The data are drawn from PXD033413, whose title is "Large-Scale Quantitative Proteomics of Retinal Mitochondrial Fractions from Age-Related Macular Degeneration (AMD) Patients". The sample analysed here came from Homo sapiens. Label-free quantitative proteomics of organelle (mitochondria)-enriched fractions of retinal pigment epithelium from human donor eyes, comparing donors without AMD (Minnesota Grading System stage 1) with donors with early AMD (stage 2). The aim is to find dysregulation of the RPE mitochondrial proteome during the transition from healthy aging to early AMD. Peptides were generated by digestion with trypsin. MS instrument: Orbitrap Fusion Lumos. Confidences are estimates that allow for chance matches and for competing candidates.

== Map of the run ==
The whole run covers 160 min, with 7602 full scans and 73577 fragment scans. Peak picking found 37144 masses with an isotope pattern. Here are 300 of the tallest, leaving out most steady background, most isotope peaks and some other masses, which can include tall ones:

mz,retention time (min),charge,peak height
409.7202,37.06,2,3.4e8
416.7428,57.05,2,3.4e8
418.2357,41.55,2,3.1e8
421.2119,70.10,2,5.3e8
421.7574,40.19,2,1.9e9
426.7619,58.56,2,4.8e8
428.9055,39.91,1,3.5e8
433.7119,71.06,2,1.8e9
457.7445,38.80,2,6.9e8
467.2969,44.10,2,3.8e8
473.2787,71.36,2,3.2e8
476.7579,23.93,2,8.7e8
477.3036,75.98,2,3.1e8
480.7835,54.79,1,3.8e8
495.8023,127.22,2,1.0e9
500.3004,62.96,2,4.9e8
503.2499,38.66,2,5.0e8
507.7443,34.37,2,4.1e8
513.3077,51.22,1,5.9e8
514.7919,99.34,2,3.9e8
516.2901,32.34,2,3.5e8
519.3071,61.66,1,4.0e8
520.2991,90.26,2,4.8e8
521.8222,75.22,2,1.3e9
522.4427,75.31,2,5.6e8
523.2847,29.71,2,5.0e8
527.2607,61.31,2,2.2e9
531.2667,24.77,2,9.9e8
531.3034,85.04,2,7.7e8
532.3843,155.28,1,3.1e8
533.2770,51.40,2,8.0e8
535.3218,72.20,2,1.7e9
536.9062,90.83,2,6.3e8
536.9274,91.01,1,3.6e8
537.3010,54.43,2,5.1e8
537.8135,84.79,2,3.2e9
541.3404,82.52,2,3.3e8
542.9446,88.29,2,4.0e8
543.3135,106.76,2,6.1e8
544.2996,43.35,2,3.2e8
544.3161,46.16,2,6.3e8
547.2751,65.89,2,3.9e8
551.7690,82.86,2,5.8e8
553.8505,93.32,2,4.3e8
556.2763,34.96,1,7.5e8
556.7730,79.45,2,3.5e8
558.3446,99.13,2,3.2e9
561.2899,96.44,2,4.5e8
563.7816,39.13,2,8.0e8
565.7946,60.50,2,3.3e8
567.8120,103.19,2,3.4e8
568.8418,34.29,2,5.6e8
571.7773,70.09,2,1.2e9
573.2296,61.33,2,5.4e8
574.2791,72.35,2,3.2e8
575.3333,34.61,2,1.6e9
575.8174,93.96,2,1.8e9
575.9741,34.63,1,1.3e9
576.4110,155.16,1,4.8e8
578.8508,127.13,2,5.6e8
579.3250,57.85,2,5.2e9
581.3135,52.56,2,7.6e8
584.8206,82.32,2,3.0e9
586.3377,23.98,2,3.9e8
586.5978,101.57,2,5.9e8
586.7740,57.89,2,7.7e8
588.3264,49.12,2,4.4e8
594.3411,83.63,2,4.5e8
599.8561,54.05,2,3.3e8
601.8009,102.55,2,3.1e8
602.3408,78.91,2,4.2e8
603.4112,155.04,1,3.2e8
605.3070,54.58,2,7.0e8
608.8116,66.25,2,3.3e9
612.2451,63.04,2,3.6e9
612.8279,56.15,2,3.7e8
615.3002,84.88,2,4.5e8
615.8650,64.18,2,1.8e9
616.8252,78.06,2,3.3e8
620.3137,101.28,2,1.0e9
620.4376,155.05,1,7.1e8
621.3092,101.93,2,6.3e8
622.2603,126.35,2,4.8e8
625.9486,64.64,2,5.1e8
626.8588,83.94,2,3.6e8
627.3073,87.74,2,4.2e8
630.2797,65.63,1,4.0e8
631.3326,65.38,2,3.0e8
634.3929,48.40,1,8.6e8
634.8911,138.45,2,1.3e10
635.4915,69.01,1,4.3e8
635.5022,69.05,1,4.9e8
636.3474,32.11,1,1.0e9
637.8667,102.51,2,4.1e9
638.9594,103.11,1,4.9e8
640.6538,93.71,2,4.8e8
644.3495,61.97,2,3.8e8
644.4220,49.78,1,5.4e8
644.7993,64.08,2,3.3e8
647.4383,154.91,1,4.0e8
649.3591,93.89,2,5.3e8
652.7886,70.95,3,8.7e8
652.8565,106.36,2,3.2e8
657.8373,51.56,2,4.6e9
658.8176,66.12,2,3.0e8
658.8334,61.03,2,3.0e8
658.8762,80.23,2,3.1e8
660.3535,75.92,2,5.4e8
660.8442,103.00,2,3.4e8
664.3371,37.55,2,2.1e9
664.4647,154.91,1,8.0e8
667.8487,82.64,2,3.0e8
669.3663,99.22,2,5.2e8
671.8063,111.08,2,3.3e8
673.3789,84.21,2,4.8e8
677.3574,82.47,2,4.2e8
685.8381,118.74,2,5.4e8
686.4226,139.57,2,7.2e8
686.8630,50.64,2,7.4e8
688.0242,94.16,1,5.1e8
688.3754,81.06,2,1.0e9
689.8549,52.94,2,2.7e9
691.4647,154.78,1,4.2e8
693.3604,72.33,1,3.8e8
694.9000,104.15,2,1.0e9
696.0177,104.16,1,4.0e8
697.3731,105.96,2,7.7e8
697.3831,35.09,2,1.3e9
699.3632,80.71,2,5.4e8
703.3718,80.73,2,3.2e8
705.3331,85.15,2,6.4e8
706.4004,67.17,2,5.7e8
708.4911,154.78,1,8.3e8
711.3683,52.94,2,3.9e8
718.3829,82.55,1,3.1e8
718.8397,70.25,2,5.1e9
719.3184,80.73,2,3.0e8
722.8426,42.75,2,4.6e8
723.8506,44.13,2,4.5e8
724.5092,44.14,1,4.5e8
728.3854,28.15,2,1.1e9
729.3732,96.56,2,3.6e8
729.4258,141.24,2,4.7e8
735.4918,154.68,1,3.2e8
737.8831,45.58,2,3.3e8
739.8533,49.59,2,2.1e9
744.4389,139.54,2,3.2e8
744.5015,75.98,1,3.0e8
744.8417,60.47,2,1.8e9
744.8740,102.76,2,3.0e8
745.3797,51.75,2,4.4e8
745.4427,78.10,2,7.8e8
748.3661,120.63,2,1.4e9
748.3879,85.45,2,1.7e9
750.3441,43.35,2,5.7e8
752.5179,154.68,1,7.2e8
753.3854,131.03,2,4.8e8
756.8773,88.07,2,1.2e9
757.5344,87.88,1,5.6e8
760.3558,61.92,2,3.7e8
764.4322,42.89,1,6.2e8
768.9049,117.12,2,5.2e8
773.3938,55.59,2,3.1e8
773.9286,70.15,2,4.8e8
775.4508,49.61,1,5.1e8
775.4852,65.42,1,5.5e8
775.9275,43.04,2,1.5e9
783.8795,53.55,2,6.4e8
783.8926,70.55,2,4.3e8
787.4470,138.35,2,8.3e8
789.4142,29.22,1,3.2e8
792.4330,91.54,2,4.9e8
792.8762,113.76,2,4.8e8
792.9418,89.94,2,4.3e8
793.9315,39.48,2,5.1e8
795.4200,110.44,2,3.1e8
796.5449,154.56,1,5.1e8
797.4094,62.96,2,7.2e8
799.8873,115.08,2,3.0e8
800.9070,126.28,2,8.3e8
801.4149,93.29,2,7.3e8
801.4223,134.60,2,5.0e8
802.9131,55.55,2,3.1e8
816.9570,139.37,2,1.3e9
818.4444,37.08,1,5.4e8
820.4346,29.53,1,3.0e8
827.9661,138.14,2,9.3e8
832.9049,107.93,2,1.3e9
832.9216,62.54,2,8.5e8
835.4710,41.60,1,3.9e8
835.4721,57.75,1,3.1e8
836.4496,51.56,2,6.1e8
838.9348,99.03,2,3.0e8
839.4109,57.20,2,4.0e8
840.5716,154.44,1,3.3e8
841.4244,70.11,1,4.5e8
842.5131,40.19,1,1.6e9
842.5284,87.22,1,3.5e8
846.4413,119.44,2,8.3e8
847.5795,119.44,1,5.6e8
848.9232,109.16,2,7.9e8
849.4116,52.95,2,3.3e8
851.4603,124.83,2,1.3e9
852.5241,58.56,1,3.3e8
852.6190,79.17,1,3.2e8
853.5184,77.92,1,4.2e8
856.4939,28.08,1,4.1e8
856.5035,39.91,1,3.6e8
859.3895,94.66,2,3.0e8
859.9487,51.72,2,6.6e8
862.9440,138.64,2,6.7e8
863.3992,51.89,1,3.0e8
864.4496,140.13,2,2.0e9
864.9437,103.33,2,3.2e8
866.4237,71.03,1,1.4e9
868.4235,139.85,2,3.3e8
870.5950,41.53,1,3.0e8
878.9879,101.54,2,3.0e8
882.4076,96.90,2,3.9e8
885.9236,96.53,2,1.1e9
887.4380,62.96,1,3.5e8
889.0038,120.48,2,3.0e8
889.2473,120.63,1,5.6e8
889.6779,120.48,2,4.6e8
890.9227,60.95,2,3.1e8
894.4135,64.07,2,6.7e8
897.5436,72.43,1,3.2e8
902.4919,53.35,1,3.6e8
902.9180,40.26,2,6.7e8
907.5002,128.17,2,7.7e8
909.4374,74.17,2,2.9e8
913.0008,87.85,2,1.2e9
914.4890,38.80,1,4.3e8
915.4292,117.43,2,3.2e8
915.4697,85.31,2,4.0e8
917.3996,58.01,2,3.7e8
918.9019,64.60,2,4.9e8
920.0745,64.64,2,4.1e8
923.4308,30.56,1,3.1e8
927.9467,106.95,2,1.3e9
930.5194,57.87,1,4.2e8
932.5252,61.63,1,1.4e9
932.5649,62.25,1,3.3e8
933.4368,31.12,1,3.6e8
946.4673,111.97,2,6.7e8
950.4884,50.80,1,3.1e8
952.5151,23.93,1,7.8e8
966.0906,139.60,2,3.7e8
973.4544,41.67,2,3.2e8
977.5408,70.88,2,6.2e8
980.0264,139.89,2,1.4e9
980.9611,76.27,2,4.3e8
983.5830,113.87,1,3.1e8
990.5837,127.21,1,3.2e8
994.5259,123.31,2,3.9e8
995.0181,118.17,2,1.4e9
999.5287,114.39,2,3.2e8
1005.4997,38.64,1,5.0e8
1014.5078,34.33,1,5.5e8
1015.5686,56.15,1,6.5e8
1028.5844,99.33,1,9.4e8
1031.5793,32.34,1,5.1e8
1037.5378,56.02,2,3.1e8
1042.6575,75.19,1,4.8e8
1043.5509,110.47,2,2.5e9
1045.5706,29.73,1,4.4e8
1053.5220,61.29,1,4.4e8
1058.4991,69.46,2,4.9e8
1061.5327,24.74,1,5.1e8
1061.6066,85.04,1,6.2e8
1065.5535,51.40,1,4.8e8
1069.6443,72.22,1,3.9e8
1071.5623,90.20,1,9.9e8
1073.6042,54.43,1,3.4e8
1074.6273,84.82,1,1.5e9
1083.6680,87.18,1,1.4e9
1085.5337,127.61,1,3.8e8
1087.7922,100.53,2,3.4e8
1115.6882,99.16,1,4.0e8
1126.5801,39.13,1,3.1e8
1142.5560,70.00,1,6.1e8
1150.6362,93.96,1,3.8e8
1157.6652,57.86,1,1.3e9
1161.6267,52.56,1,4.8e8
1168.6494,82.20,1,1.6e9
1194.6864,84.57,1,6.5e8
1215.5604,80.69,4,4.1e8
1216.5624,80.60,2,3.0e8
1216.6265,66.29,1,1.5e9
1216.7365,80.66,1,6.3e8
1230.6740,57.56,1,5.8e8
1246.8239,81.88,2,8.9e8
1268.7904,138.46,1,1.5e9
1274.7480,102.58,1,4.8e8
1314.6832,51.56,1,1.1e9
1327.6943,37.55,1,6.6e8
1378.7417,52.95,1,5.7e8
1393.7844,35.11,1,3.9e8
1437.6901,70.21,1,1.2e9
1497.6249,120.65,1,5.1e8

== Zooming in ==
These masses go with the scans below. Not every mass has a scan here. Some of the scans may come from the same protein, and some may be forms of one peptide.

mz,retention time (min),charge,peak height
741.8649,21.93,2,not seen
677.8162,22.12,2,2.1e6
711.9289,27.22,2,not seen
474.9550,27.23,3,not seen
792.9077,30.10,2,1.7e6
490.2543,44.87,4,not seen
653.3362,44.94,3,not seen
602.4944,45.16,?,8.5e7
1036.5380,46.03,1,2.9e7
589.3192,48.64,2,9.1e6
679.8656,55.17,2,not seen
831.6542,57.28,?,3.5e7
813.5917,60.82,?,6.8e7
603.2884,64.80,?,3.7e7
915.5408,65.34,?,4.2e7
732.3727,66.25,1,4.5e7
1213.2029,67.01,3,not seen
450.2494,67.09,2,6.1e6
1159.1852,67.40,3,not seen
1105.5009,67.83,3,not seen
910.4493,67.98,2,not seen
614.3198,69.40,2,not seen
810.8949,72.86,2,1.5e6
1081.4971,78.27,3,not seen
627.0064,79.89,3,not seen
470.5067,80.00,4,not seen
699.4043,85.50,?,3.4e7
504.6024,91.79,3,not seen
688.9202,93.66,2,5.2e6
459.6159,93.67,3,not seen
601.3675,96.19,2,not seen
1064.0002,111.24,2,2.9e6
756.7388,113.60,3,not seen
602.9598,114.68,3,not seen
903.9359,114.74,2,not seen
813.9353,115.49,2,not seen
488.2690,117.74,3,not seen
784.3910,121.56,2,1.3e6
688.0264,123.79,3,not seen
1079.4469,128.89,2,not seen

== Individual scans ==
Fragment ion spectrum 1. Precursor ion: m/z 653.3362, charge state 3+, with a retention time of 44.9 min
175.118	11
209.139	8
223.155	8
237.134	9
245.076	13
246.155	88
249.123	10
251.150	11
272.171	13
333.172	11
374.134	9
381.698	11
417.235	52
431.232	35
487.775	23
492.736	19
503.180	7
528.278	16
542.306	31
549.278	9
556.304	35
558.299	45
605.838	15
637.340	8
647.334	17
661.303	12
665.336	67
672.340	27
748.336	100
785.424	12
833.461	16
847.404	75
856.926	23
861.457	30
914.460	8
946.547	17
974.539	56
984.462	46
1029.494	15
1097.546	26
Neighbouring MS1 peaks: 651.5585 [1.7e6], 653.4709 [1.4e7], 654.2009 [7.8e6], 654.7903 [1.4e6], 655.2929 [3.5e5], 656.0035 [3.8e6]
What each peak is:
| m/z | ion |
|---|---|
| 748.336 | y6 |
| 246.155 | y2 |
| 847.404 | y7 |
| 665.336 | b5 |
| 974.539 | b8 |
| 984.462 | y8 |
| 431.232 | b7++ |
| 556.304 | b9++ |
| 861.457 | b7 |
| 1097.546 | y9 |
| 856.926 | b14++ |
| 487.775 | b8++ |
| 492.736 | y8++ |
| 946.547 | a8 |
| 647.334 | y11++ |
| 833.461 | a7 |
| 528.278 | b4 |
| 605.838 | b10++ |
| 661.303 | y5 |
| 333.172 | b5++ |
| 381.698 | b6++ |
| 251.150 | int(LH) |
| 175.118 | y1 |
| 237.134 | int(HV) |
| 549.278 | y9++ |
| 637.340 | a5 |
| 223.155 | int(LH-CO) |
| 209.139 | int(HV-CO) |
Proposed sequence: ERLEHPVLHVSWNDAR
Est. probability: 99%
Protein: Inactive C-alpha-formylglycine-generating enzyme 2 (SUMF2, Q8NBJ7)

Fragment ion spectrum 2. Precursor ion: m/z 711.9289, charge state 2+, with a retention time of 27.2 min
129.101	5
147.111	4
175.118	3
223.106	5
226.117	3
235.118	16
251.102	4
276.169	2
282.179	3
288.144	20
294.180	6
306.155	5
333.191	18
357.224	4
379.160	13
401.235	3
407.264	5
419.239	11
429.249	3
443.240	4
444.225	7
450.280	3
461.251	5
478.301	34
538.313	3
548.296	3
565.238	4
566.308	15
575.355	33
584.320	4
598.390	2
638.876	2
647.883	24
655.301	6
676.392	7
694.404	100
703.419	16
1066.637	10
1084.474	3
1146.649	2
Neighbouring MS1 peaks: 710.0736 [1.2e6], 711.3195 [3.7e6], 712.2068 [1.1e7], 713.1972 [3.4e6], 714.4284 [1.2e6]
What each peak is:
| m/z | ion |
|---|---|
| 703.419 | parent-NH3++ |
| 1066.637 | y9 |
| 129.101 | y1-H2O |
| 357.224 | b3 |
| 147.111 | y1 |
| 638.876 | b11++ |
| 598.390 | y5 |
Proposed sequence: SLRPQSRPQIIK
Est. probability: 90%
Protein: Semaphorin-4A (SEMA4A, Q9H3S1)

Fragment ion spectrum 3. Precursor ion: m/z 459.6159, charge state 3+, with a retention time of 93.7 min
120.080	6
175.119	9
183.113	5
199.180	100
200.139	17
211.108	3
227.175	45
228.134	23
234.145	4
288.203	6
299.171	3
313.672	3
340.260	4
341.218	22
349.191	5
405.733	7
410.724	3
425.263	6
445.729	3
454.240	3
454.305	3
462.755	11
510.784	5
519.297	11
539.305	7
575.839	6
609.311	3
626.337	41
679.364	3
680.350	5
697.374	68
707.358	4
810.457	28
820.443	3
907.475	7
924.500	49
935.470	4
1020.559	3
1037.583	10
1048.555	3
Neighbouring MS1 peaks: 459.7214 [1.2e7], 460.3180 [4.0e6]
What each peak is:
| m/z | ion |
|---|---|
| 199.180 | a2 |
| 697.374 | y6 |
| 924.500 | y8 |
| 227.175 | b2 |
| 626.337 | y5 |
| 810.457 | y7 |
| 228.134 | int(LN) |
| 341.218 | int(LLN) |
| 200.139 | int(LN-CO) |
| 462.755 | y8++ |
| 519.297 | y9++ |
| 1037.583 | y9 |
| 175.119 | y1 |
| 405.733 | y7++ |
| 539.305 | y4 |
| 907.475 | y8-NH3 |
| 288.203 | y2 |
| 575.839 | y10++ |
| 425.263 | y3 |
| 349.191 | y6++ |
| 680.350 | y6-NH3 |
| 510.784 | y9-NH3++ |
| 340.260 | b3 |
| 454.240 | y8-NH3++ |
| 609.311 | y5-NH3 |
| 299.171 | int(NLA) |
| 454.305 | int(LLLN) |
| 679.364 | y6-H2O |
| 1020.559 | y9-NH3 |
| 313.672 | y5++ |
Proposed sequence: LLLLNLASNHLR
Est. probability: 99%
Protein: Chondroadherin-like protein (CHADL, Q6NUI6)

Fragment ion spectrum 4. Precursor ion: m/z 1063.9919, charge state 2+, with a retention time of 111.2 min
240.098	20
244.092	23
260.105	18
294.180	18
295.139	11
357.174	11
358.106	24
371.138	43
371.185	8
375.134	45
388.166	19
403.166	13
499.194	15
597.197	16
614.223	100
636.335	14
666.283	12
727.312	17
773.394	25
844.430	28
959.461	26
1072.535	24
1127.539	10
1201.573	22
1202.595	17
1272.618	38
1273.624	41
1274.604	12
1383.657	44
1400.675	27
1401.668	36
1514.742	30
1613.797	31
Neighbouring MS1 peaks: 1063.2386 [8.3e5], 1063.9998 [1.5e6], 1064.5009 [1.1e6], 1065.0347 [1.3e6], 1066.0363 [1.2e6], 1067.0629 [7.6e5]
What each peak is:
| m/z | ion |
|---|---|
| 614.223 | b5 |
| 375.134 | int(MQD) |
| 1383.657 | y12-NH3 |
| 371.138 | b3 |
| 1273.624 | y11 M+1 |
| 1272.618 | y11 |
| 1401.668 | y12 M+1 |
| 844.430 | y7 |
| 1400.675 | y12 |
| 959.461 | y8 |
| 773.394 | y6 |
| 1072.535 | y9 |
| 244.092 | int(QD) |
| 1201.573 | y10 |
| 240.098 | b2 |
| 388.166 | int(QMQ) |
| 260.105 | int(QM) |
| 294.180 | y2 |
| 727.312 | b6 |
| 597.197 | b5-NH3 |
| 499.194 | b4 |
| 636.335 | y5 |
| 357.174 | int(QDI) |
Proposed sequence: [Gln->pyro-Glu]-QQMQDIQAEIDAHNDIFK
Est. probability: 99%
Protein: Utrophin (UTRN, P46939)

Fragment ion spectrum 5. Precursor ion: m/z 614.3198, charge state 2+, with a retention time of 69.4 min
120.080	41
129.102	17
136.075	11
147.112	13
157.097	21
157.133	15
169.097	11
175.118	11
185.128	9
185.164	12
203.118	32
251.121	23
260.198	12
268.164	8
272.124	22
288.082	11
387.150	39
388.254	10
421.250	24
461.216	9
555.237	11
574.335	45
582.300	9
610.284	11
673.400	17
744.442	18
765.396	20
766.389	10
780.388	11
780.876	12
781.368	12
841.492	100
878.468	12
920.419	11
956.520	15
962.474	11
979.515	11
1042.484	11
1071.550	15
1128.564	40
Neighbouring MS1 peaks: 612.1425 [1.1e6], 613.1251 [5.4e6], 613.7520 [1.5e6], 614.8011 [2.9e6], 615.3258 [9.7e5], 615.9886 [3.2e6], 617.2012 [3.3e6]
What each peak is:
| m/z | ion |
|---|---|
| 841.492 | y7 |
| 574.335 | y4 |
| 1128.564 | y10 |
| 387.150 | b4 |
| 421.250 | y7++ |
| 272.124 | b3 |
| 157.097 | b2 |
| 744.442 | y6 |
| 129.102 | a2 |
| 673.400 | y5 |
| 1071.550 | y9 |
| 956.520 | y8 |
| 147.112 | y1 |
| 260.198 | y2 |
| 288.082 | int(GDD) |
| 169.097 | int(PA) |
| 555.237 | b6 |
| 388.254 | y3 |
| 582.300 | int(PAVWQ) |
| 268.164 | int(PAV) |
Proposed sequence: VGDDPAVWQLK
Est. probability: 99%
Protein: Talin-1 (TLN1, Q9Y490)

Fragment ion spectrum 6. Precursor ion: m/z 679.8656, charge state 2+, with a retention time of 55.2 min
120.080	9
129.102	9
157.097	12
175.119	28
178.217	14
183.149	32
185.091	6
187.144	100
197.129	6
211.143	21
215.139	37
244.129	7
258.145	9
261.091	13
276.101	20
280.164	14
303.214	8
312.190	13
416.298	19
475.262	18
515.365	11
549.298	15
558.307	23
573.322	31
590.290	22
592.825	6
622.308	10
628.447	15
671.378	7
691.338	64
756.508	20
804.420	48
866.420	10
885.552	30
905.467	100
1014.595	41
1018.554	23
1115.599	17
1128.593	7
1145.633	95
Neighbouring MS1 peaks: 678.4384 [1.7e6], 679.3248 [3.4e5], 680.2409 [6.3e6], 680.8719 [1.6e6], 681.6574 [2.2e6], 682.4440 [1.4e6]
What each peak is:
| m/z | ion |
|---|---|
| 905.467 | y8 |
| 691.338 | y6 |
| 804.420 | y7 |
| 175.119 | y1 |
| 558.307 | y10++ |
| 1018.554 | y9 |
| 590.290 | y5 |
| 475.262 | y4 |
| 1115.599 | y10 |
| 549.298 | y10-H2O++ |
| 312.190 | int(PLT) |
| 157.097 | b2 |
| 129.102 | a2 |
| 244.129 | b3 |
Proposed sequence: VGSPLTLTDAQTR
Est. probability: 99%
Protein: Plakophilin-4 (PKP4, Q99569)
Likely co-fragmented peptide: TIMEEQLVLKR/2 at m/z 680.39, with b2 215.139, y2 303.214, y3 416.298, y4 515.365, y5 628.447, y6 756.508, y7 885.552, y8 1014.595, y9 1145.633

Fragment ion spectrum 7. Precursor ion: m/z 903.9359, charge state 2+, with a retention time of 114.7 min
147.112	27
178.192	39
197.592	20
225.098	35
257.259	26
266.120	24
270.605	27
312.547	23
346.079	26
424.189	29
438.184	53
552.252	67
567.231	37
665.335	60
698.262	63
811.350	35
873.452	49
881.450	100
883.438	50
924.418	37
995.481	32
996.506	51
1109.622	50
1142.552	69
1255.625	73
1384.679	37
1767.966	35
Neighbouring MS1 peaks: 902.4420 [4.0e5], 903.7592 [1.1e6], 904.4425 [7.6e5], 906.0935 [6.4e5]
What each peak is:
| m/z | ion |
|---|---|
| 1255.625 | y10 |
| 1142.552 | y9 |
| 552.252 | b5 |
| 698.262 | y5 |
| 665.335 | b6 |
| 438.184 | y3 |
| 996.506 | b9 |
| 883.438 | b8 |
| 1109.622 | b10 |
| 924.418 | y7 |
| 567.231 | y4 |
| 225.098 | int(SH) |
| 811.350 | y6 |
| 995.481 | y8 |
| 424.189 | b4 |
| 147.112 | y1 |
Proposed sequence: AQSHQLFAIIMEC[Carbamidomethyl]MK
Est. probability: 99%
Protein: Transient receptor potential cation channel subfamily M member 1 (TRPM1, Q7Z4N2)

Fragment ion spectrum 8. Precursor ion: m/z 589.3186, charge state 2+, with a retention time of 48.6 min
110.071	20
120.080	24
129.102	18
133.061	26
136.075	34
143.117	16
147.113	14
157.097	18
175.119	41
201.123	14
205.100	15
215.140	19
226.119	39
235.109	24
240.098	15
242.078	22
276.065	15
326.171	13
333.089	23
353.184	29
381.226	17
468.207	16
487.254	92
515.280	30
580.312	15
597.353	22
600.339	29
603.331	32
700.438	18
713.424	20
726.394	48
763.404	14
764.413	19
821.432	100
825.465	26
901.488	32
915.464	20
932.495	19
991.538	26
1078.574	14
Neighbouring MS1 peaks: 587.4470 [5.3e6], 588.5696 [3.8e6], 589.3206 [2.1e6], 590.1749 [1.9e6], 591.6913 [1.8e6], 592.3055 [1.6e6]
What each peak is:
| m/z | ion |
|---|---|
| 821.432 | y8 |
| 175.119 | y1 |
| 226.119 | b3-H2O |
| 136.075 | imm. Y |
| 991.538 | y10 |
| 764.413 | y7 |
| 580.312 | parent-H2O++ |
| 1078.574 | y11 |
Proposed sequence: VSGIGGAANLYR
Est. probability: 85%

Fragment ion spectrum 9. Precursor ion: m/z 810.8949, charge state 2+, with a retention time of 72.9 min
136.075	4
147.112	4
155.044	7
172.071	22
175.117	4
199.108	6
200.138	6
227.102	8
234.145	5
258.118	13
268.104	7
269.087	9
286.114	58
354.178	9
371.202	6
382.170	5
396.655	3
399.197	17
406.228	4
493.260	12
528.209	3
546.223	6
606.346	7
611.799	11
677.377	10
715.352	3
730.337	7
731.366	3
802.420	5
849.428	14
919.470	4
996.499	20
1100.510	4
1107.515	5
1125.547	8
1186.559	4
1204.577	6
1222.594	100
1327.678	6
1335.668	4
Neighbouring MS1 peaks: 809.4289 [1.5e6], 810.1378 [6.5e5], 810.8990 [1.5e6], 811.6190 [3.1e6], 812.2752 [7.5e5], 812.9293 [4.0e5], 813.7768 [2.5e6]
What each peak is:
| m/z | ion |
|---|---|
| 1222.594 | y12 |
| 286.114 | b3 |
| 172.071 | b2 |
| 996.499 | y10 |
| 399.197 | b4 |
| 849.428 | y9 |
| 258.118 | a3 |
| 493.260 | y5 |
| 611.799 | y12++ |
| 677.377 | y7 |
| 269.087 | b3-NH3 |
| 1125.547 | y11 |
| 227.102 | int(PE) |
| 606.346 | y6 |
| 268.104 | b3-H2O |
| 155.044 | b2-NH3 |
| 1204.577 | y12-H2O |
| 199.108 | int(PE-CO) |
| 371.202 | a4 |
| 234.145 | y2 |
| 382.170 | b4-NH3 |
| 1335.668 | y13 |
| 147.112 | y1 |
| 406.228 | y4 |
Proposed sequence: NGNLPEFGDAISTASK
Est. probability: 99%
Protein: Talin-1 (TLN1, Q9Y490)

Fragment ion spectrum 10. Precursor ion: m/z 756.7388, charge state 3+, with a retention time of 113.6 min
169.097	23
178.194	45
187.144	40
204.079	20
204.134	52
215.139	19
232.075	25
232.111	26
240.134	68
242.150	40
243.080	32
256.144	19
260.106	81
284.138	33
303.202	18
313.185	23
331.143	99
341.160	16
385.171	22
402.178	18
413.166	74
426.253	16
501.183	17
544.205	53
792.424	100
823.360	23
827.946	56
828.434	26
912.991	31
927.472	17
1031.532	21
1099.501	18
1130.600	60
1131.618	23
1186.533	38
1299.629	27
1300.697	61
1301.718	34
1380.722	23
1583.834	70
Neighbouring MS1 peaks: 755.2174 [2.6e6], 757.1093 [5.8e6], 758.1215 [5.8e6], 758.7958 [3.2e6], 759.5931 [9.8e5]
What each peak is:
| m/z | ion |
|---|---|
| 792.424 | y14++ |
| 331.143 | b3 |
| 260.106 | b2 |
| 1583.834 | y14 |
| 1300.697 | y12 |
| 1130.600 | y10 |
| 827.946 | y15++ |
| 204.134 | y2 |
| 242.150 | int(AIG) |
| 284.138 | int(PW) |
| 912.991 | y17++ |
| 232.111 | a2 |
| 232.075 | int(C[Carbamidomethyl]A) |
| 169.097 | int(AP) |
| 1031.532 | y9 |
| 204.079 | int(C[Carbamidomethyl]A-CO) |
| 256.144 | int(PW-CO) |
| 303.202 | y3 |
| 402.178 | int(C[Carbamidomethyl]AIG) |
| 341.160 | int(PWG) |
Proposed sequence: VC[Carbamidomethyl]AIGIAPWGIVENKEDLVGK
Est. probability: 99%
Protein: Transient receptor potential cation channel subfamily M member 1 (TRPM1, Q7Z4N2)

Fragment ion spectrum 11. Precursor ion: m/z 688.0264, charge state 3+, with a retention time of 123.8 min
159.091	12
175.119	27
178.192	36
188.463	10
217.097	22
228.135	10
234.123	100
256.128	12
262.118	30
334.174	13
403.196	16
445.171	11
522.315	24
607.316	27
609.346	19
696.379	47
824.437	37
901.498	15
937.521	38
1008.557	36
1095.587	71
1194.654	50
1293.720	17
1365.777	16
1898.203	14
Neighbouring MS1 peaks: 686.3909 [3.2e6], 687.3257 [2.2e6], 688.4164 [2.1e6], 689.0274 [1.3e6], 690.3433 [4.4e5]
What each peak is:
| m/z | ion |
|---|---|
| 234.123 | a2 |
| 1095.587 | y10 |
| 1194.654 | y11 |
| 696.379 | y6 |
| 937.521 | y8 |
| 824.437 | y7 |
| 1008.557 | y9 |
| 262.118 | b2 |
| 175.119 | y1 |
| 522.315 | y4 |
| 609.346 | y5 |
| 1293.720 | y12 |
| 334.174 | int(VYA) |
Proposed sequence: NFSSVYAVVSALQSSPIHR
Est. probability: 99%
Protein: Ral guanine nucleotide dissociation stimulator-like 2 (RGL2, O15211)

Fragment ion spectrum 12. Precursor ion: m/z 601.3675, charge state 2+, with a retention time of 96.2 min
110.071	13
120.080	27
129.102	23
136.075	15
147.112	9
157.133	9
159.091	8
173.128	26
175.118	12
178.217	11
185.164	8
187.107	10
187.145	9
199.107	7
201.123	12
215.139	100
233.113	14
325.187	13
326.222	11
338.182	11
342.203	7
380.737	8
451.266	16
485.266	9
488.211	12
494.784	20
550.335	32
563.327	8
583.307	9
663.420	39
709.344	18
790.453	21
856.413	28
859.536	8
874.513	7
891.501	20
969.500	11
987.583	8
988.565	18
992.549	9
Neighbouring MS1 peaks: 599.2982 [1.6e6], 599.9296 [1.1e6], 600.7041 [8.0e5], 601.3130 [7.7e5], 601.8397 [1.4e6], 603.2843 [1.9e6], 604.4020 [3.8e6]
What each peak is:
| m/z | ion |
|---|---|
| 215.139 | y2 |
| 663.420 | b6 |
| 550.335 | b5 |
| 173.128 | a2 |
| 451.266 | b4 |
| 325.187 | y3-H2O |
| 110.071 | imm. H |
| 201.123 | b2 |
| 338.182 | b3 |
| 380.737 | b7++ |
| 859.536 | b8 |
Proposed sequence: ISHLVLPVQPV
Est. probability: 99%
Protein: Torsin-1A-interacting protein 2 (TOR1AIP2, Q8NFQ8)

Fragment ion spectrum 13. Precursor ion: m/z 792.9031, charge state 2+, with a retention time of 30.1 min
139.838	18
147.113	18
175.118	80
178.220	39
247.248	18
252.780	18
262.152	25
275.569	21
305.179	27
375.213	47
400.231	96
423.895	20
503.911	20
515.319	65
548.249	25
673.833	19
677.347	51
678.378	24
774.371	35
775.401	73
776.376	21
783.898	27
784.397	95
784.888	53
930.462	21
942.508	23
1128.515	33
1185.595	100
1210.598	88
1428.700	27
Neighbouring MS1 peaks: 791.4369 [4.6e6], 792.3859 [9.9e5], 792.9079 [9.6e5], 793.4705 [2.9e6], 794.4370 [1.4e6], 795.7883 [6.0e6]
What each peak is:
| m/z | ion |
|---|---|
| 1185.595 | b11 |
| 400.231 | y4 |
| 784.397 | parent-NH3++ |
| 1210.598 | y12 |
| 175.118 | y1 |
| 375.213 | b3 |
| 783.898 | parent-H2O++ |
| 942.508 | b8 |
Proposed sequence: AFRPYGLHGGEPGAR
Est. probability: 90%
Protein: 5-oxoprolinase (OPLAH, O14841)

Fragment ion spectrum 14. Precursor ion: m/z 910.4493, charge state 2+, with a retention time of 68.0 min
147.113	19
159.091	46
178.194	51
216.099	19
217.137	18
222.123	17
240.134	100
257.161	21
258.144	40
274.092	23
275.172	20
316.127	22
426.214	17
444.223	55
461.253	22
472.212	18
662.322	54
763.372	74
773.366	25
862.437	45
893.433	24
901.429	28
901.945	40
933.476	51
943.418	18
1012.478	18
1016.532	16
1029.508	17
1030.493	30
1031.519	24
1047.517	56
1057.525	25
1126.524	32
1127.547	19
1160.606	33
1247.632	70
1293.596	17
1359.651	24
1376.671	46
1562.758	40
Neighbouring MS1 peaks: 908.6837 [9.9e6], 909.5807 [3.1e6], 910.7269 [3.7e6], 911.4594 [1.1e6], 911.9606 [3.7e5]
What each peak is:
| m/z | ion |
|---|---|
| 240.134 | b2-H2O |
| 763.372 | y6 |
| 1247.632 | y11 |
| 1047.517 | y9 |
| 444.223 | b3 |
| 662.322 | y5 |
| 933.476 | y8 |
| 159.091 | imm. W |
| 1376.671 | y12 |
| 862.437 | y7 |
| 258.144 | b2 |
| 1562.758 | y13 |
| 901.945 | parent-NH3++ |
| 1160.606 | y10 |
| 1030.493 | y9-NH3 |
| 773.366 | b13++ |
| 1057.525 | b9 |
| 1359.651 | b12 |
| 316.127 | int(WE) |
| 461.253 | y3 |
| 257.161 | y2-H2O |
| 275.172 | y2 |
| 147.113 | y1 |
| 1029.508 | y9-H2O |
| 426.214 | b3-H2O |
Proposed sequence: EKWESLNAVTSNWQK
Est. probability: 99%
Protein: Utrophin (UTRN, P46939)

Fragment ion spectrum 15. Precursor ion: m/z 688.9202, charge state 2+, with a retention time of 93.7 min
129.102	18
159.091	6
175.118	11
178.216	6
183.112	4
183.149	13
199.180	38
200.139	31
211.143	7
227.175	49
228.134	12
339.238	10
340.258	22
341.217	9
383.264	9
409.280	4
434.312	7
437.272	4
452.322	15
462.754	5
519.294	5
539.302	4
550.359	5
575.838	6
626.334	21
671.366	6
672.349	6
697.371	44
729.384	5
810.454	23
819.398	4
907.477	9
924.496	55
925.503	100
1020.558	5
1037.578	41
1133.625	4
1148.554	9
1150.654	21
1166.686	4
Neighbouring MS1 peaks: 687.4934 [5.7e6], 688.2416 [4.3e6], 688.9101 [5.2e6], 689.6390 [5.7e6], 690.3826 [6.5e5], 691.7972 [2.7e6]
The same neutral mass as scan 3, in a different charge state and at about the same time. Recurring here: scan 3's y5, y6, y7, y8, y8++, y9, y9++ and y10++.
What each peak is:
| m/z | ion |
|---|---|
| 924.496 | y8 |
| 227.175 | b2 |
| 697.371 | y6 |
| 1037.578 | y9 |
| 199.180 | a2 |
| 200.139 | int(LN-CO) |
| 810.454 | y7 |
| 340.258 | b3 |
| 626.334 | y5 |
| 1150.654 | y10 |
| 228.134 | int(LN) |
| 175.118 | y1 |
| 341.217 | int(LLN) |
| 907.477 | y8-NH3 |
| 575.838 | y10++ |
| 1020.558 | y9-NH3 |
| 462.754 | y8++ |
| 519.294 | y9++ |
| 550.359 | b5-NH3 |
| 539.302 | y4 |
Proposed sequence: LLLLNLASNHLR
Est. probability: 99%
Protein: Chondroadherin-like protein (CHADL, Q6NUI6)

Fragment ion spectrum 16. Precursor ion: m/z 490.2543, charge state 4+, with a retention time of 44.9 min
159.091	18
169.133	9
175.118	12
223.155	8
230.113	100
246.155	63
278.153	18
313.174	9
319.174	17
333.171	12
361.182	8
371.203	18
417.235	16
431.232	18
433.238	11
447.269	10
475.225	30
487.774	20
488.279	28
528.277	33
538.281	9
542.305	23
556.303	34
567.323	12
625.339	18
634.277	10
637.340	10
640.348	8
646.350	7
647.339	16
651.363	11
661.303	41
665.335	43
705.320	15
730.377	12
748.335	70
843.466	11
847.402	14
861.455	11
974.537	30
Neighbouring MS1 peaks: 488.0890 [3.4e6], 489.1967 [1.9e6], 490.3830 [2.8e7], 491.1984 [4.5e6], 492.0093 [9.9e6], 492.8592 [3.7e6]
Same neutral mass as scan 1, at another charge and at about the same time. The peaks in common include that scan's b8++, b9++, y1, y2, y5, y6, y7 and y11++.
What each peak is:
| m/z | ion |
|---|---|
| 748.335 | y6 |
| 246.155 | y2 |
| 665.335 | b5 |
| 661.303 | y5 |
| 556.303 | b9++ |
| 528.277 | b4 |
| 475.225 | y4 |
| 974.537 | b8 |
| 487.774 | b8++ |
| 371.203 | b9+++ |
| 159.091 | imm. W |
| 431.232 | b7++ |
| 647.339 | y11++ |
| 847.402 | y7 |
| 175.118 | y1 |
| 333.171 | b5++ |
| 861.455 | b7 |
| 433.238 | b11+++ |
| 637.340 | a5 |
| 447.269 | int(HPVL) |
| 361.182 | y3 |
| 640.348 | b11-H2O++ |
Proposed sequence: ERLEHPVLHVSWNDAR
Est. probability: 99%
Protein: Inactive C-alpha-formylglycine-generating enzyme 2 (SUMF2, Q8NBJ7)
Likely co-fragmented peptide: RVDPVYIHLAER/3 at m/z 489.94, with y4 488.279, b5 567.323, y5 625.339, b7 843.466

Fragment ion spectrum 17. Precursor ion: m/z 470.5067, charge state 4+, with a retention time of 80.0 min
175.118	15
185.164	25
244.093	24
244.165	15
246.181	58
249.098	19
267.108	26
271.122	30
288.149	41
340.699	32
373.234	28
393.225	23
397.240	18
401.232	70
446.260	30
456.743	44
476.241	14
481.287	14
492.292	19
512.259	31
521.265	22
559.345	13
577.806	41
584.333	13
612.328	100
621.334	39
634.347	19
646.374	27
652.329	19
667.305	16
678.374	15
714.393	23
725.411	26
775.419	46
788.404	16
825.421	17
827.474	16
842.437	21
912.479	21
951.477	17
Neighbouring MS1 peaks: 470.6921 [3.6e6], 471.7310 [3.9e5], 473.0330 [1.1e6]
What each peak is:
| m/z | ion |
|---|---|
| 612.328 | b5 |
| 401.232 | b3 |
| 246.181 | y2 |
| 775.419 | y7 |
| 456.743 | y8++ |
| 288.149 | b2 |
| 577.806 | y10++ |
| 512.259 | y9-H2O++ |
| 271.122 | b2-NH3 |
| 446.260 | y4 |
| 373.234 | a3 |
| 646.374 | y6 |
| 267.108 | int(EH) |
| 725.411 | b6 |
| 521.265 | y9++ |
| 912.479 | y8 |
| 634.347 | y11++ |
| 249.098 | int(EH-H2O) |
| 652.329 | b11-NH3++ |
| 481.287 | int(RLPN) |
| 584.333 | a5 |
| 559.345 | y5 |
Proposed sequence: MRLPNLLEHESLAEVK
Est. probability: 99%
Protein: Secreted frizzled-related protein 5 (SFRP5, Q5T4F7)

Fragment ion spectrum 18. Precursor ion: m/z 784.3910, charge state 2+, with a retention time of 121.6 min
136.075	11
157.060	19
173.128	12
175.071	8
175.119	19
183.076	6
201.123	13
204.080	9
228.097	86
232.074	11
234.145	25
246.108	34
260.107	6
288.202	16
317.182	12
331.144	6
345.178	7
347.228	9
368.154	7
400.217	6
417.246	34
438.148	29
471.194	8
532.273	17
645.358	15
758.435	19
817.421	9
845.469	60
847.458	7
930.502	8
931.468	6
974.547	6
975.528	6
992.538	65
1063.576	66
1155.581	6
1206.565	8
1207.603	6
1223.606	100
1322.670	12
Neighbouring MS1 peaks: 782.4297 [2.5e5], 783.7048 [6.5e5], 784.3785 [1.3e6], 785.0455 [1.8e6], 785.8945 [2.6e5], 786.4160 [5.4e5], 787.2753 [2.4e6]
What each peak is:
| m/z | ion |
|---|---|
| 1223.606 | y10 |
| 228.097 | b3-H2O |
| 1063.576 | y9 |
| 992.538 | y8 |
| 845.469 | y7 |
| 417.246 | y3 |
| 246.108 | b3 |
| 175.119 | y1 |
| 758.435 | y6 |
| 157.060 | b2-H2O |
| 532.273 | y4 |
| 645.358 | y5 |
| 201.123 | int(SL) |
| 317.182 | a4 |
| 1322.670 | y11 |
| 173.128 | int(SL-CO) |
| 232.074 | int(C[Carbamidomethyl]A) |
| 204.080 | int(C[Carbamidomethyl]A-CO) |
| 1206.565 | y10-NH3 |
| 175.071 | b2 |
| 345.178 | b4 |
| 331.144 | int(AVC[Carbamidomethyl]) |
| 400.217 | y3-NH3 |
| 260.107 | int(VC[Carbamidomethyl]) |
Proposed sequence: SSAVC[Carbamidomethyl]AFSLLDIER
Est. probability: 99%
Protein: Semaphorin-4A (SEMA4A, Q9H3S1)

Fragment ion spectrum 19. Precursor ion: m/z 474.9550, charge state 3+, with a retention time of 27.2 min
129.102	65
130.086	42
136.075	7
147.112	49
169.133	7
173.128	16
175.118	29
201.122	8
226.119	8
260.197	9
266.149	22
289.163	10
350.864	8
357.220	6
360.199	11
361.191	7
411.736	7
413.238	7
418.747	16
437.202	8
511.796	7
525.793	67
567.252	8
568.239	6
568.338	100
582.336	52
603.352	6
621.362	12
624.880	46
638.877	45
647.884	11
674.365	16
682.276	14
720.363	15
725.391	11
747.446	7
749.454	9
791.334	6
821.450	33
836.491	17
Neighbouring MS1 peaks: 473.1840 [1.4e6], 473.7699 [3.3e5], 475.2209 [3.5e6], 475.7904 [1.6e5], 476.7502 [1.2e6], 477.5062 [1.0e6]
Same neutral mass as scan 2, at another charge and at about the same time. Recurring here: scan 2's b3, b11++ and y1.
What each peak is:
| m/z | ion |
|---|---|
| 525.793 | b9++ |
| 129.102 | y1-H2O |
| 582.336 | b5 |
| 147.112 | y1 |
| 638.877 | b11++ |
| 130.086 | y1-NH3 |
| 173.128 | a2 |
| 260.197 | y2 |
| 201.122 | b2 |
| 413.238 | b7++ |
| 357.220 | b3 |
Proposed sequence: SLRPQSRPQIIK
Est. probability: 99%
Protein: Semaphorin-4A (SEMA4A, Q9H3S1)

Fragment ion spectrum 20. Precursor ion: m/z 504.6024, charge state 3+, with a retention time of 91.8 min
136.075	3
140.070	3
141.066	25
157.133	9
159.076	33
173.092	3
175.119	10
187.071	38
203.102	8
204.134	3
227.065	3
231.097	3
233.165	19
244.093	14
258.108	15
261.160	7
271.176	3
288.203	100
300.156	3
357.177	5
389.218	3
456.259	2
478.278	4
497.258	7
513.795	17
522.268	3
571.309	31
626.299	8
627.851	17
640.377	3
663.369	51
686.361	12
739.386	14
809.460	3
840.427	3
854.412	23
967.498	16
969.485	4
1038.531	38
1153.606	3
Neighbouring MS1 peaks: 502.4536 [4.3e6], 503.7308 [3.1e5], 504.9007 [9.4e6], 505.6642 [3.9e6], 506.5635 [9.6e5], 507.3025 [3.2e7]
What each peak is:
| m/z | ion |
|---|---|
| 288.203 | y2 |
| 663.369 | y11++ |
| 187.071 | b2 |
| 159.076 | a2 |
| 571.309 | y9++ |
| 513.795 | y8++ |
| 627.851 | y10++ |
| 258.108 | b3 |
| 686.361 | y5 |
| 175.119 | y1 |
| 478.278 | y7++ |
| 300.156 | int(ALD) |
| 271.176 | y2-NH3 |
| 456.259 | int(DALR) |
Proposed sequence: GEALDALRPWDLR
Est. probability: 99%
Protein: Chondroadherin-like protein (CHADL, Q6NUI6)

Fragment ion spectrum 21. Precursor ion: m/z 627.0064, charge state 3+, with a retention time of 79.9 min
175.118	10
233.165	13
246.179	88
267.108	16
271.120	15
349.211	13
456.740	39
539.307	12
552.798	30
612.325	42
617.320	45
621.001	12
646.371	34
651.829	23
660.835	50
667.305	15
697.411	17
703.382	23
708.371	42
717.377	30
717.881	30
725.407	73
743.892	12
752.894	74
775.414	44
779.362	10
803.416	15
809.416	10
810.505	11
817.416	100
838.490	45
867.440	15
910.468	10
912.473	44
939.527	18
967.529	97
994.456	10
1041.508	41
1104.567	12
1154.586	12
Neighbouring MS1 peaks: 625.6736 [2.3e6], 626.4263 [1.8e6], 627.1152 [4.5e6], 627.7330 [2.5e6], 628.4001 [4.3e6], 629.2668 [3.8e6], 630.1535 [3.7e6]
The same neutral mass as scan 17, at another charge and at about the same time. The peaks in common include that scan's b5, b6, y2, y6, y7, y8 and y8++.
What each peak is:
| m/z | ion |
|---|---|
| 817.416 | b14++ |
| 967.529 | b8 |
| 246.179 | y2 |
| 752.894 | b13++ |
| 725.407 | b6 |
| 660.835 | b11++ |
| 617.320 | b10++ |
| 838.490 | b7 |
| 775.414 | y7 |
| 912.473 | y8 |
| 612.325 | b5 |
| 708.371 | b12-H2O++ |
| 1041.508 | y9 |
| 456.740 | y8++ |
| 646.371 | y6 |
| 717.881 | b12++ M+1 |
| 552.798 | b9++ |
| 717.377 | b12++ |
| 651.829 | b11-H2O++ |
| 697.411 | a6 |
| 267.108 | int(EH) |
| 271.120 | b2-NH3 |
| 743.892 | b13-H2O++ |
| 1154.586 | y10 |
| 621.001 | parent-H2O+++ |
Proposed sequence: MRLPNLLEHESLAEVK
Est. probability: 99%
Protein: Secreted frizzled-related protein 5 (SFRP5, Q5T4F7)

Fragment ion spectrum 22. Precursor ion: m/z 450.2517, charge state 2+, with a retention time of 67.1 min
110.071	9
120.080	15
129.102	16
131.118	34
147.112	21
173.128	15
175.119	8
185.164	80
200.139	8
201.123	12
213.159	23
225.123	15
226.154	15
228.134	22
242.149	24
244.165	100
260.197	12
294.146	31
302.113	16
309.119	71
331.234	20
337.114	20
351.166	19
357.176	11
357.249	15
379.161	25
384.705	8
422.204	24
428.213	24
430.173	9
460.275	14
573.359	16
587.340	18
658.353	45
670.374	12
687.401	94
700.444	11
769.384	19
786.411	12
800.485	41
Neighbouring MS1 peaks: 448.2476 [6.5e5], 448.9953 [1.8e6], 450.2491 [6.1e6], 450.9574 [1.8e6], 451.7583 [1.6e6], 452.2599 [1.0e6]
What each peak is:
| m/z | ion |
|---|---|
| 244.165 | y2 |
| 658.353 | y5 |
| 242.149 | b2 |
| 147.112 | y1 |
| 769.384 | y6-NH3 |
| 129.102 | y1-H2O |
| 357.249 | y3 |
| 226.154 | y2-H2O |
| 225.123 | b2-NH3 |
| 786.411 | y6 |
| 430.173 | int(QWD) |
| 384.705 | y6-H2O++ |
Proposed sequence: LQWDIPK
Est. probability: 99%
Protein: Carnitine O-palmitoyltransferase 1, muscle isoform (CPT1B, Q92523)

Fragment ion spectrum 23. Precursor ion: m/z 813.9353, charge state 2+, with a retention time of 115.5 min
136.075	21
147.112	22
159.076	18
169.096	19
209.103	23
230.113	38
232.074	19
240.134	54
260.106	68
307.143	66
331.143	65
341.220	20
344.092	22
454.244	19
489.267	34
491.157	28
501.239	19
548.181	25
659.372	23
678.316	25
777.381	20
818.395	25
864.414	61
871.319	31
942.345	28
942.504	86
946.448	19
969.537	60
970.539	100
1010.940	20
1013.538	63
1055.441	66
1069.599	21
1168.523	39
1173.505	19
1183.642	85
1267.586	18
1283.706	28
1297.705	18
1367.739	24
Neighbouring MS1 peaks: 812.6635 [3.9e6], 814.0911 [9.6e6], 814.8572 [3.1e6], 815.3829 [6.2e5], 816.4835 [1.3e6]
Relative to scan 10, this peptide measures about 641.34 Da lighter. The peaks in common include scan 10's b2 and b3. Moved by the same mass: that scan's y10 to 489.267 (y4 here), y12 to 659.372 (y6 here), y14 to 942.504 (y8 here).
What each peak is:
| m/z | ion |
|---|---|
| 942.504 | y8 |
| 1183.642 | y11 |
| 260.106 | b2 |
| 331.143 | b3 |
| 1013.538 | y9 |
| 489.267 | y4 |
| 659.372 | y6 |
| 147.112 | y1 |
| 454.244 | int(PWGI) |
Proposed sequence: VC[Carbamidomethyl]AIGIAPWGIVENK
Est. probability: 99%
Protein: Transient receptor potential cation channel subfamily M member 1 (TRPM1, Q7Z4N2)

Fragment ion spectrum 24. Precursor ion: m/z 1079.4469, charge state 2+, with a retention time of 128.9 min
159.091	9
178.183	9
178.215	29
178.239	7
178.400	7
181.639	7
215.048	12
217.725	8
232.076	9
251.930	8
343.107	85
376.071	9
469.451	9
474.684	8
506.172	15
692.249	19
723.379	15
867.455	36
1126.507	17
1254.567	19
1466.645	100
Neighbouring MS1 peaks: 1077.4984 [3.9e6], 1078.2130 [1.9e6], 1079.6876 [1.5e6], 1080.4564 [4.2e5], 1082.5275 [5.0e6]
What each peak is:
| m/z | ion |
|---|---|
| 1466.645 | y12 |
| 343.107 | b3 |
| 1254.567 | y10 |
| 692.249 | b5 |
| 1126.507 | y9 |
| 506.172 | b4 |
| 723.379 | y6 |
| 215.048 | b2 |
| 159.091 | imm. W |
Proposed sequence: C[Pyro-carbamidomethyl]AQYWPDQGC[Carbamidomethyl]WTYGNIR
Est. probability: 40%
Protein: Receptor-type tyrosine-protein phosphatase alpha (PTPRA, P18433), if the peptide is right

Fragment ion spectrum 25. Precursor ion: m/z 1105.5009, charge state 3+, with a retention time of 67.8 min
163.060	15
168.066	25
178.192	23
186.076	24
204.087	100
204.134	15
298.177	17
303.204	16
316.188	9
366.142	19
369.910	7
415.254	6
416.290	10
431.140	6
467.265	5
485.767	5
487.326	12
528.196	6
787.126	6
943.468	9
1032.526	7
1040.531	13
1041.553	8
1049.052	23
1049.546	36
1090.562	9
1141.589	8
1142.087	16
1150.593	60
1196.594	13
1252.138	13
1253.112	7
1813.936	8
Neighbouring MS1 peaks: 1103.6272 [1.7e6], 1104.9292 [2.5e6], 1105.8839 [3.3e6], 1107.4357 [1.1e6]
What each peak is: no assignments
Proposed sequence: not identified

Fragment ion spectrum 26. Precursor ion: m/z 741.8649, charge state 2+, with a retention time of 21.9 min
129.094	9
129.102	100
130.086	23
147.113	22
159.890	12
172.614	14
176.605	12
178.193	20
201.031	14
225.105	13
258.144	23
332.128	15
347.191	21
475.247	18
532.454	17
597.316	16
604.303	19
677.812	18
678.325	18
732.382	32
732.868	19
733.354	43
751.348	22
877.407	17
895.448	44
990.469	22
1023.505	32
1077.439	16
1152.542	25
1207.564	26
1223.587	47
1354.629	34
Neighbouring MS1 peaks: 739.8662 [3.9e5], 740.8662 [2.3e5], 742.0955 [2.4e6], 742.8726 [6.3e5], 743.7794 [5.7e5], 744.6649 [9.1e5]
What each peak is:
| m/z | ion |
|---|---|
| 129.102 | y1-H2O |
| 1223.587 | y10 |
| 895.448 | y7 |
| 733.354 | parent-NH3++ |
| 1354.629 | y11 |
| 732.382 | y6 |
| 1023.505 | y8 |
| 1207.564 | b10 |
| 1152.542 | y9 |
| 258.144 | y2-H2O |
| 130.086 | y1-NH3 |
| 147.113 | y1 |
| 751.348 | b6 |
| 990.469 | b8-H2O |
| 347.191 | y3 |
| 732.868 | parent-H2O++ |
| 604.303 | y5 |
| 677.812 | y11++ |
| 475.247 | y4 |
| 332.128 | int(MAE) |
Proposed sequence: KMAEQYKEQAEK
Est. probability: 99%
Protein: Myosin-11 (MYH11, P35749)

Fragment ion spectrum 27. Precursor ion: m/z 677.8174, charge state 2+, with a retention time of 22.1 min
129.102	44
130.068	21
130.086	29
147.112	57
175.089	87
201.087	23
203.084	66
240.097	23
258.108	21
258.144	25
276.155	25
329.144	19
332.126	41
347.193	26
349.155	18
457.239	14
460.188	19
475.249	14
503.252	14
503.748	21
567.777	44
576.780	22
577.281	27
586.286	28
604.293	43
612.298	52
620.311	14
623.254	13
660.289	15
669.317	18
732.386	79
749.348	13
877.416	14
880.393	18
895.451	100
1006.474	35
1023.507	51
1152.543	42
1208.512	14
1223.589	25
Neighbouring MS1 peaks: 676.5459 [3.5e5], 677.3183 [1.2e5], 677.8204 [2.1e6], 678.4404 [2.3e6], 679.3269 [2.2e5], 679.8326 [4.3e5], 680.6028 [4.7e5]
Compared with scan 26, the neutral mass is about 128.10 Da lighter. Recurring here: that scan's y3, y4, y5, y6, y7, y8, y9 and y10. Shifted by that mass: scan 26's b6 to 623.254 (b5 here).
What each peak is:
| m/z | ion |
|---|---|
| 895.451 | y7 |
| 175.089 | a2 |
| 732.386 | y6 |
| 203.084 | b2 |
| 147.112 | y1 |
| 612.298 | y10++ |
| 1023.507 | y8 |
| 129.102 | y1-H2O |
| 567.777 | y9-H2O++ |
| 604.293 | y5 |
| 1152.543 | y9 |
| 332.126 | b3 |
| 1006.474 | y8-NH3 |
| 130.086 | y1-NH3 |
| 586.286 | y5-H2O |
| 577.281 | y9++ M+1 |
| 347.193 | y3 |
| 276.155 | y2 |
| 1223.589 | y10 |
| 258.144 | y2-H2O |
| 201.087 | int(AE) |
| 240.097 | int(EQ-H2O) |
| 576.780 | y9++ |
| 503.748 | y8-NH3++ |
| 258.108 | int(EQ) |
| 329.144 | int(AEQ) |
| 460.188 | b4 |
| 880.393 | b7 |
| 1208.512 | b10 |
| 457.239 | y4-H2O |
| 475.249 | y4 |
| 503.252 | y8-H2O++ |
| 623.254 | b5 |
Proposed sequence: MAEQYKEQAEK
Est. probability: 99%
Protein: Myosin-11 (MYH11, P35749)

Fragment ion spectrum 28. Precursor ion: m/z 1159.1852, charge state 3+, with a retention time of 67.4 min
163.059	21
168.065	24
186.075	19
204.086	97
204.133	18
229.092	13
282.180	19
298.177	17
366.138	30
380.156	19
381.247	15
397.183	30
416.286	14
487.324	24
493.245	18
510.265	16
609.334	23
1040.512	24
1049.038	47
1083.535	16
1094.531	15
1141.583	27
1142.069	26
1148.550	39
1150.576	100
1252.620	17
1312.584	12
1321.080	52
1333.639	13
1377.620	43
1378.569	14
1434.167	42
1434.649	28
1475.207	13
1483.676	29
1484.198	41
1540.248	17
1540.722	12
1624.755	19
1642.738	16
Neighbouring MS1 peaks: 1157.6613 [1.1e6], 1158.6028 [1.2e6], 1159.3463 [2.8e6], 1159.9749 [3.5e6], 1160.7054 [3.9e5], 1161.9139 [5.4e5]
What each peak is: no assignments
Proposed sequence: unidentified

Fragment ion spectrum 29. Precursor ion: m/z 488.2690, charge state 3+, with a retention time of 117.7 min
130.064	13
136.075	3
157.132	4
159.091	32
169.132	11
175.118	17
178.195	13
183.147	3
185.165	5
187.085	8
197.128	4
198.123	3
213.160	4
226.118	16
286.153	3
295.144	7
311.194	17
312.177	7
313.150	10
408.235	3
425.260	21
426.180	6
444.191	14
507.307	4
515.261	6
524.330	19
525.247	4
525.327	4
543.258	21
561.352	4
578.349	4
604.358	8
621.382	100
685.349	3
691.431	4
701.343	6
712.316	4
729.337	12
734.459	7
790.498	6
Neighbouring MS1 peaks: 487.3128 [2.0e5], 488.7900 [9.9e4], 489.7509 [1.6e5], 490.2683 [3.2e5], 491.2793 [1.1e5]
What each peak is:
| m/z | ion |
|---|---|
| 621.382 | y5 |
| 159.091 | imm. W |
| 425.260 | y3 |
| 543.258 | b5 |
| 524.330 | y4 |
| 175.118 | y1 |
| 311.194 | y5++ |
| 226.118 | b2 |
| 444.191 | b4 |
| 729.337 | b6 |
| 169.132 | int(PV-CO) |
| 313.150 | b3 |
| 604.358 | y5-NH3 |
| 734.459 | y6 |
| 312.177 | y2 |
| 426.180 | b4-H2O |
| 515.261 | a5 |
| 701.343 | a6 |
| 185.165 | int(VL-CO) |
| 712.316 | b6-NH3 |
| 197.128 | int(PV) |
| 213.160 | int(VL) |
| 525.247 | b5-H2O |
| 507.307 | y4-NH3 |
| 198.123 | a2 |
| 286.153 | int(VW) |
| 408.235 | y3-NH3 |
Proposed sequence: PQSMVWLPVLHR
Est. probability: 99%
Protein: Utrophin (UTRN, P46939) (or a close relative)

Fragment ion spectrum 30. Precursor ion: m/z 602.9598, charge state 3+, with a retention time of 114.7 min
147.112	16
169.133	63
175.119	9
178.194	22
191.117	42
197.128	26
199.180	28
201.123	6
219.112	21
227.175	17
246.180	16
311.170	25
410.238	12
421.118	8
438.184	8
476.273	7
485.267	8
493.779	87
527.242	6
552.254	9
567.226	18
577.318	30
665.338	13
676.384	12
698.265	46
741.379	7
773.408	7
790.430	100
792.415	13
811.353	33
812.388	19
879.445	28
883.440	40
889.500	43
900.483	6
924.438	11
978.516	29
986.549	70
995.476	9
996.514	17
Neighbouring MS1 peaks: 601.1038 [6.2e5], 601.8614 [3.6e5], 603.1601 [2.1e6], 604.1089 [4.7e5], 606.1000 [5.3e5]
Same neutral mass as scan 7, at another charge and at about the same time. Shared peaks include scan 7's b9, y1, y3, y4, y5, y6, y7 and y8.
What each peak is:
| m/z | ion |
|---|---|
| 698.265 | y5 |
| 883.440 | b8 |
| 811.353 | y6 |
| 978.516 | b9-H2O |
| 567.226 | y4 |
| 996.514 | b9 |
| 147.112 | y1 |
| 665.338 | b6 |
| 924.438 | y7 |
| 552.254 | b5 |
| 995.476 | y8 |
| 438.184 | y3 |
| 421.118 | int(MEC[Carbamidomethyl]) |
Proposed sequence: AQSHQLFAIIMEC[Carbamidomethyl]MK
Est. probability: 99%
Protein: Transient receptor potential cation channel subfamily M member 1 (TRPM1, Q7Z4N2)

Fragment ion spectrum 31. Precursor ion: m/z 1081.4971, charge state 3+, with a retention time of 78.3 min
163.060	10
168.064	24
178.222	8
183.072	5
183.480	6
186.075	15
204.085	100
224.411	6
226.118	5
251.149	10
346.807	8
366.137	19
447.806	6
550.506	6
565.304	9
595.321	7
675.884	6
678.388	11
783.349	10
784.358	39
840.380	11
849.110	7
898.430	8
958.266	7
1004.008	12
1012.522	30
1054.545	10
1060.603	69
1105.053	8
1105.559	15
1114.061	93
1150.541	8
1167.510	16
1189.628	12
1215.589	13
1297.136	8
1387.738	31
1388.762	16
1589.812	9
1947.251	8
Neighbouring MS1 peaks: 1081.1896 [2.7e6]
What each peak is:
| m/z | ion |
|---|---|
| 204.085 | oxonium HexNAc |
| 1114.061 | Y1++ |
| 1060.603 | y10 |
| 1387.738 | y13 |
| 1012.522 | Y0++ |
| 168.064 | oxonium HexNAc-2H2O |
| 366.137 | oxonium HexHexNAc |
| 186.075 | oxonium HexNAc-H2O |
| 678.388 | y6 |
| 251.149 | b2 |
| 565.304 | y5 |
| 595.321 | y11++ |
Proposed sequence: HLN[Glycan:HexNAc2Hex5]ASNPTEPATIIFTAAR isolated at M+2
Est. probability: 90%
Protein: Torsin-1A-interacting protein 2 (TOR1AIP2, Q8NFQ8)

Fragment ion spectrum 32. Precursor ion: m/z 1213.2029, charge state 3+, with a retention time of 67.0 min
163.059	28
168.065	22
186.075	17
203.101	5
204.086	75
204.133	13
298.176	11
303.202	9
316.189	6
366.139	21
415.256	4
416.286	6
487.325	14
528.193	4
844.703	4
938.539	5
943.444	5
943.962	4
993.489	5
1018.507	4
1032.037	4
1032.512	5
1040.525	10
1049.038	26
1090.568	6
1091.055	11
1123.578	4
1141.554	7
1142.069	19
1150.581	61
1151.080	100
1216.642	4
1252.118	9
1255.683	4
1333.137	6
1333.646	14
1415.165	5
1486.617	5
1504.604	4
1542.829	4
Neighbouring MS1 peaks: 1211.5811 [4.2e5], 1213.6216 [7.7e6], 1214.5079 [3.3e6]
What each peak is:
| m/z | ion |
|---|---|
| 1151.080 | Y1++ M+1 |
| 204.086 | oxonium HexNAc |
| 1150.581 | Y1++ |
| 1049.038 | Y0++ |
| 168.065 | oxonium HexNAc-2H2O |
| 366.139 | oxonium HexHexNAc |
| 186.075 | oxonium HexNAc-H2O |
| 487.325 | y5 |
| 1333.646 | Y3++ M+1 |
| 204.133 | y2 |
| 298.176 | b3-H2O |
| 1252.118 | Y2++ |
| 303.202 | y3 |
| 1333.137 | Y3++ |
| 316.189 | b3 |
| 416.286 | y4 |
| 203.101 | b2 |
| 938.539 | y9 |
| 528.193 | oxonium Hex2HexNAc |
| 415.256 | b4 |
Proposed sequence: TTLVDNNTWNNSHIALVGK + an N-glycan of composition HexNAc2Hex7 (+1540.529 Da) (site open)
Est. probability: 90%
Protein: Dolichyl-diphosphooligosaccharide--protein glycosyltransferase subunit STT3B (STT3B, Q8TCJ2)

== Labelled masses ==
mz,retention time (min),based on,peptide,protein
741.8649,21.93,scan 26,KMAEQYKEQAEK,MYH11
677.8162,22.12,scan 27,MAEQYKEQAEK,MYH11
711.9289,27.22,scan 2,SLRPQSRPQIIK,SEMA4A
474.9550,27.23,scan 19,SLRPQSRPQIIK,SEMA4A
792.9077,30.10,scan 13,AFRPYGLHGGEPGAR,OPLAH
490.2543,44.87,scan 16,ERLEHPVLHVSWNDAR,SUMF2
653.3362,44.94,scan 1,ERLEHPVLHVSWNDAR,SUMF2
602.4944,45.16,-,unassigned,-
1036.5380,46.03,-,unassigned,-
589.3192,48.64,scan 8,VSGIGGAANLYR,-
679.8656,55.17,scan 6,VGSPLTLTDAQTR,PKP4
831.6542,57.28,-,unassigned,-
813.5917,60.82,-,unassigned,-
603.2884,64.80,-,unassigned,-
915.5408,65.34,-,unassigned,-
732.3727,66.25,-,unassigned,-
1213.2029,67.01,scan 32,TTLVDNNTWNNSHIALVGK with an N-glycan of composition HexNAc2Hex7 (+1540.529 Da) (unlocalised),STT3B
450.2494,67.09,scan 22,LQWDIPK,CPT1B
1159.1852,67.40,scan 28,unassigned,-
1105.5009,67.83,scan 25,unassigned,-
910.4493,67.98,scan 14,EKWESLNAVTSNWQK,UTRN
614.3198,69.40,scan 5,VGDDPAVWQLK,TLN1
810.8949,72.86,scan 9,NGNLPEFGDAISTASK,TLN1
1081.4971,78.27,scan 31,HLN[Glycan:HexNAc2Hex5]ASNPTEPATIIFTAAR isolated at M+2,TOR1AIP2
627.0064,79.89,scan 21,MRLPNLLEHESLAEVK,SFRP5
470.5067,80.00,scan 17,MRLPNLLEHESLAEVK,SFRP5
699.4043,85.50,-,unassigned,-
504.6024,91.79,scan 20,GEALDALRPWDLR,CHADL
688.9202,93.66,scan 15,LLLLNLASNHLR,CHADL
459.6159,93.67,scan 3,LLLLNLASNHLR,CHADL
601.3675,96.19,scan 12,ISHLVLPVQPV,TOR1AIP2
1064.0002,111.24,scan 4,[Gln->pyro-Glu]-QQMQDIQAEIDAHNDIFK,UTRN
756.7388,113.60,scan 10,VC[Carbamidomethyl]AIGIAPWGIVENKEDLVGK,TRPM1
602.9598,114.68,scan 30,AQSHQLFAIIMEC[Carbamidomethyl]MK,TRPM1
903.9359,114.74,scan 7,AQSHQLFAIIMEC[Carbamidomethyl]MK,TRPM1
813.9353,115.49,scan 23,VC[Carbamidomethyl]AIGIAPWGIVENK,TRPM1
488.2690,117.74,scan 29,PQSMVWLPVLHR,UTRN (or a close relative)
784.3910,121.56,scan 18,SSAVC[Carbamidomethyl]AFSLLDIER,SEMA4A
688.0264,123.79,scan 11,NFSSVYAVVSALQSSPIHR,RGL2
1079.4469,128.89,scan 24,C[Pyro-carbamidomethyl]AQYWPDQGC[Carbamidomethyl]WTYGNIR (only a guess),"PTPRA, if the peptide is right"

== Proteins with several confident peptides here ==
- Scans 2, 18 and 19: 2 peptides of Semaphorin-4A (SEMA4A, Q9H3S1). These scans cover residues 335-348 and 555-566 of its 761 residues.
- Scans 3, 15 and 20: 2 peptides of Chondroadherin-like protein (CHADL, Q6NUI6). These scans cover residues 112-123 and 344-356 of its 762 residues.
- Scans 4, 14 and 29: 3 peptides of Utrophin (UTRN, P46939). These scans cover residues 2490-2507, 2670-2684 and 3046-3057 of its 3433 residues. 1 of the peptides could also come from a close relative.
- Scans 5 and 9: 2 peptides of Talin-1 (TLN1, Q9Y490). These scans cover residues 1416-1431 and 2105-2115 of its 2541 residues.
- Scans 7, 10, 23 and 30: 3 peptides of Transient receptor potential cation channel subfamily M member 1 (TRPM1, Q7Z4N2). These scans cover residues 163-183 and 323-337 of its 1603 residues.
- Scans 12 and 31: 2 peptides of Torsin-1A-interacting protein 2 (TOR1AIP2, Q8NFQ8). These scans cover residues 284-302 and 450-460 of its 470 residues.
- Scans 26 and 27: 2 peptides of Myosin-11 (MYH11, P35749). These scans cover residues 1863-1874 of its 1972 residues.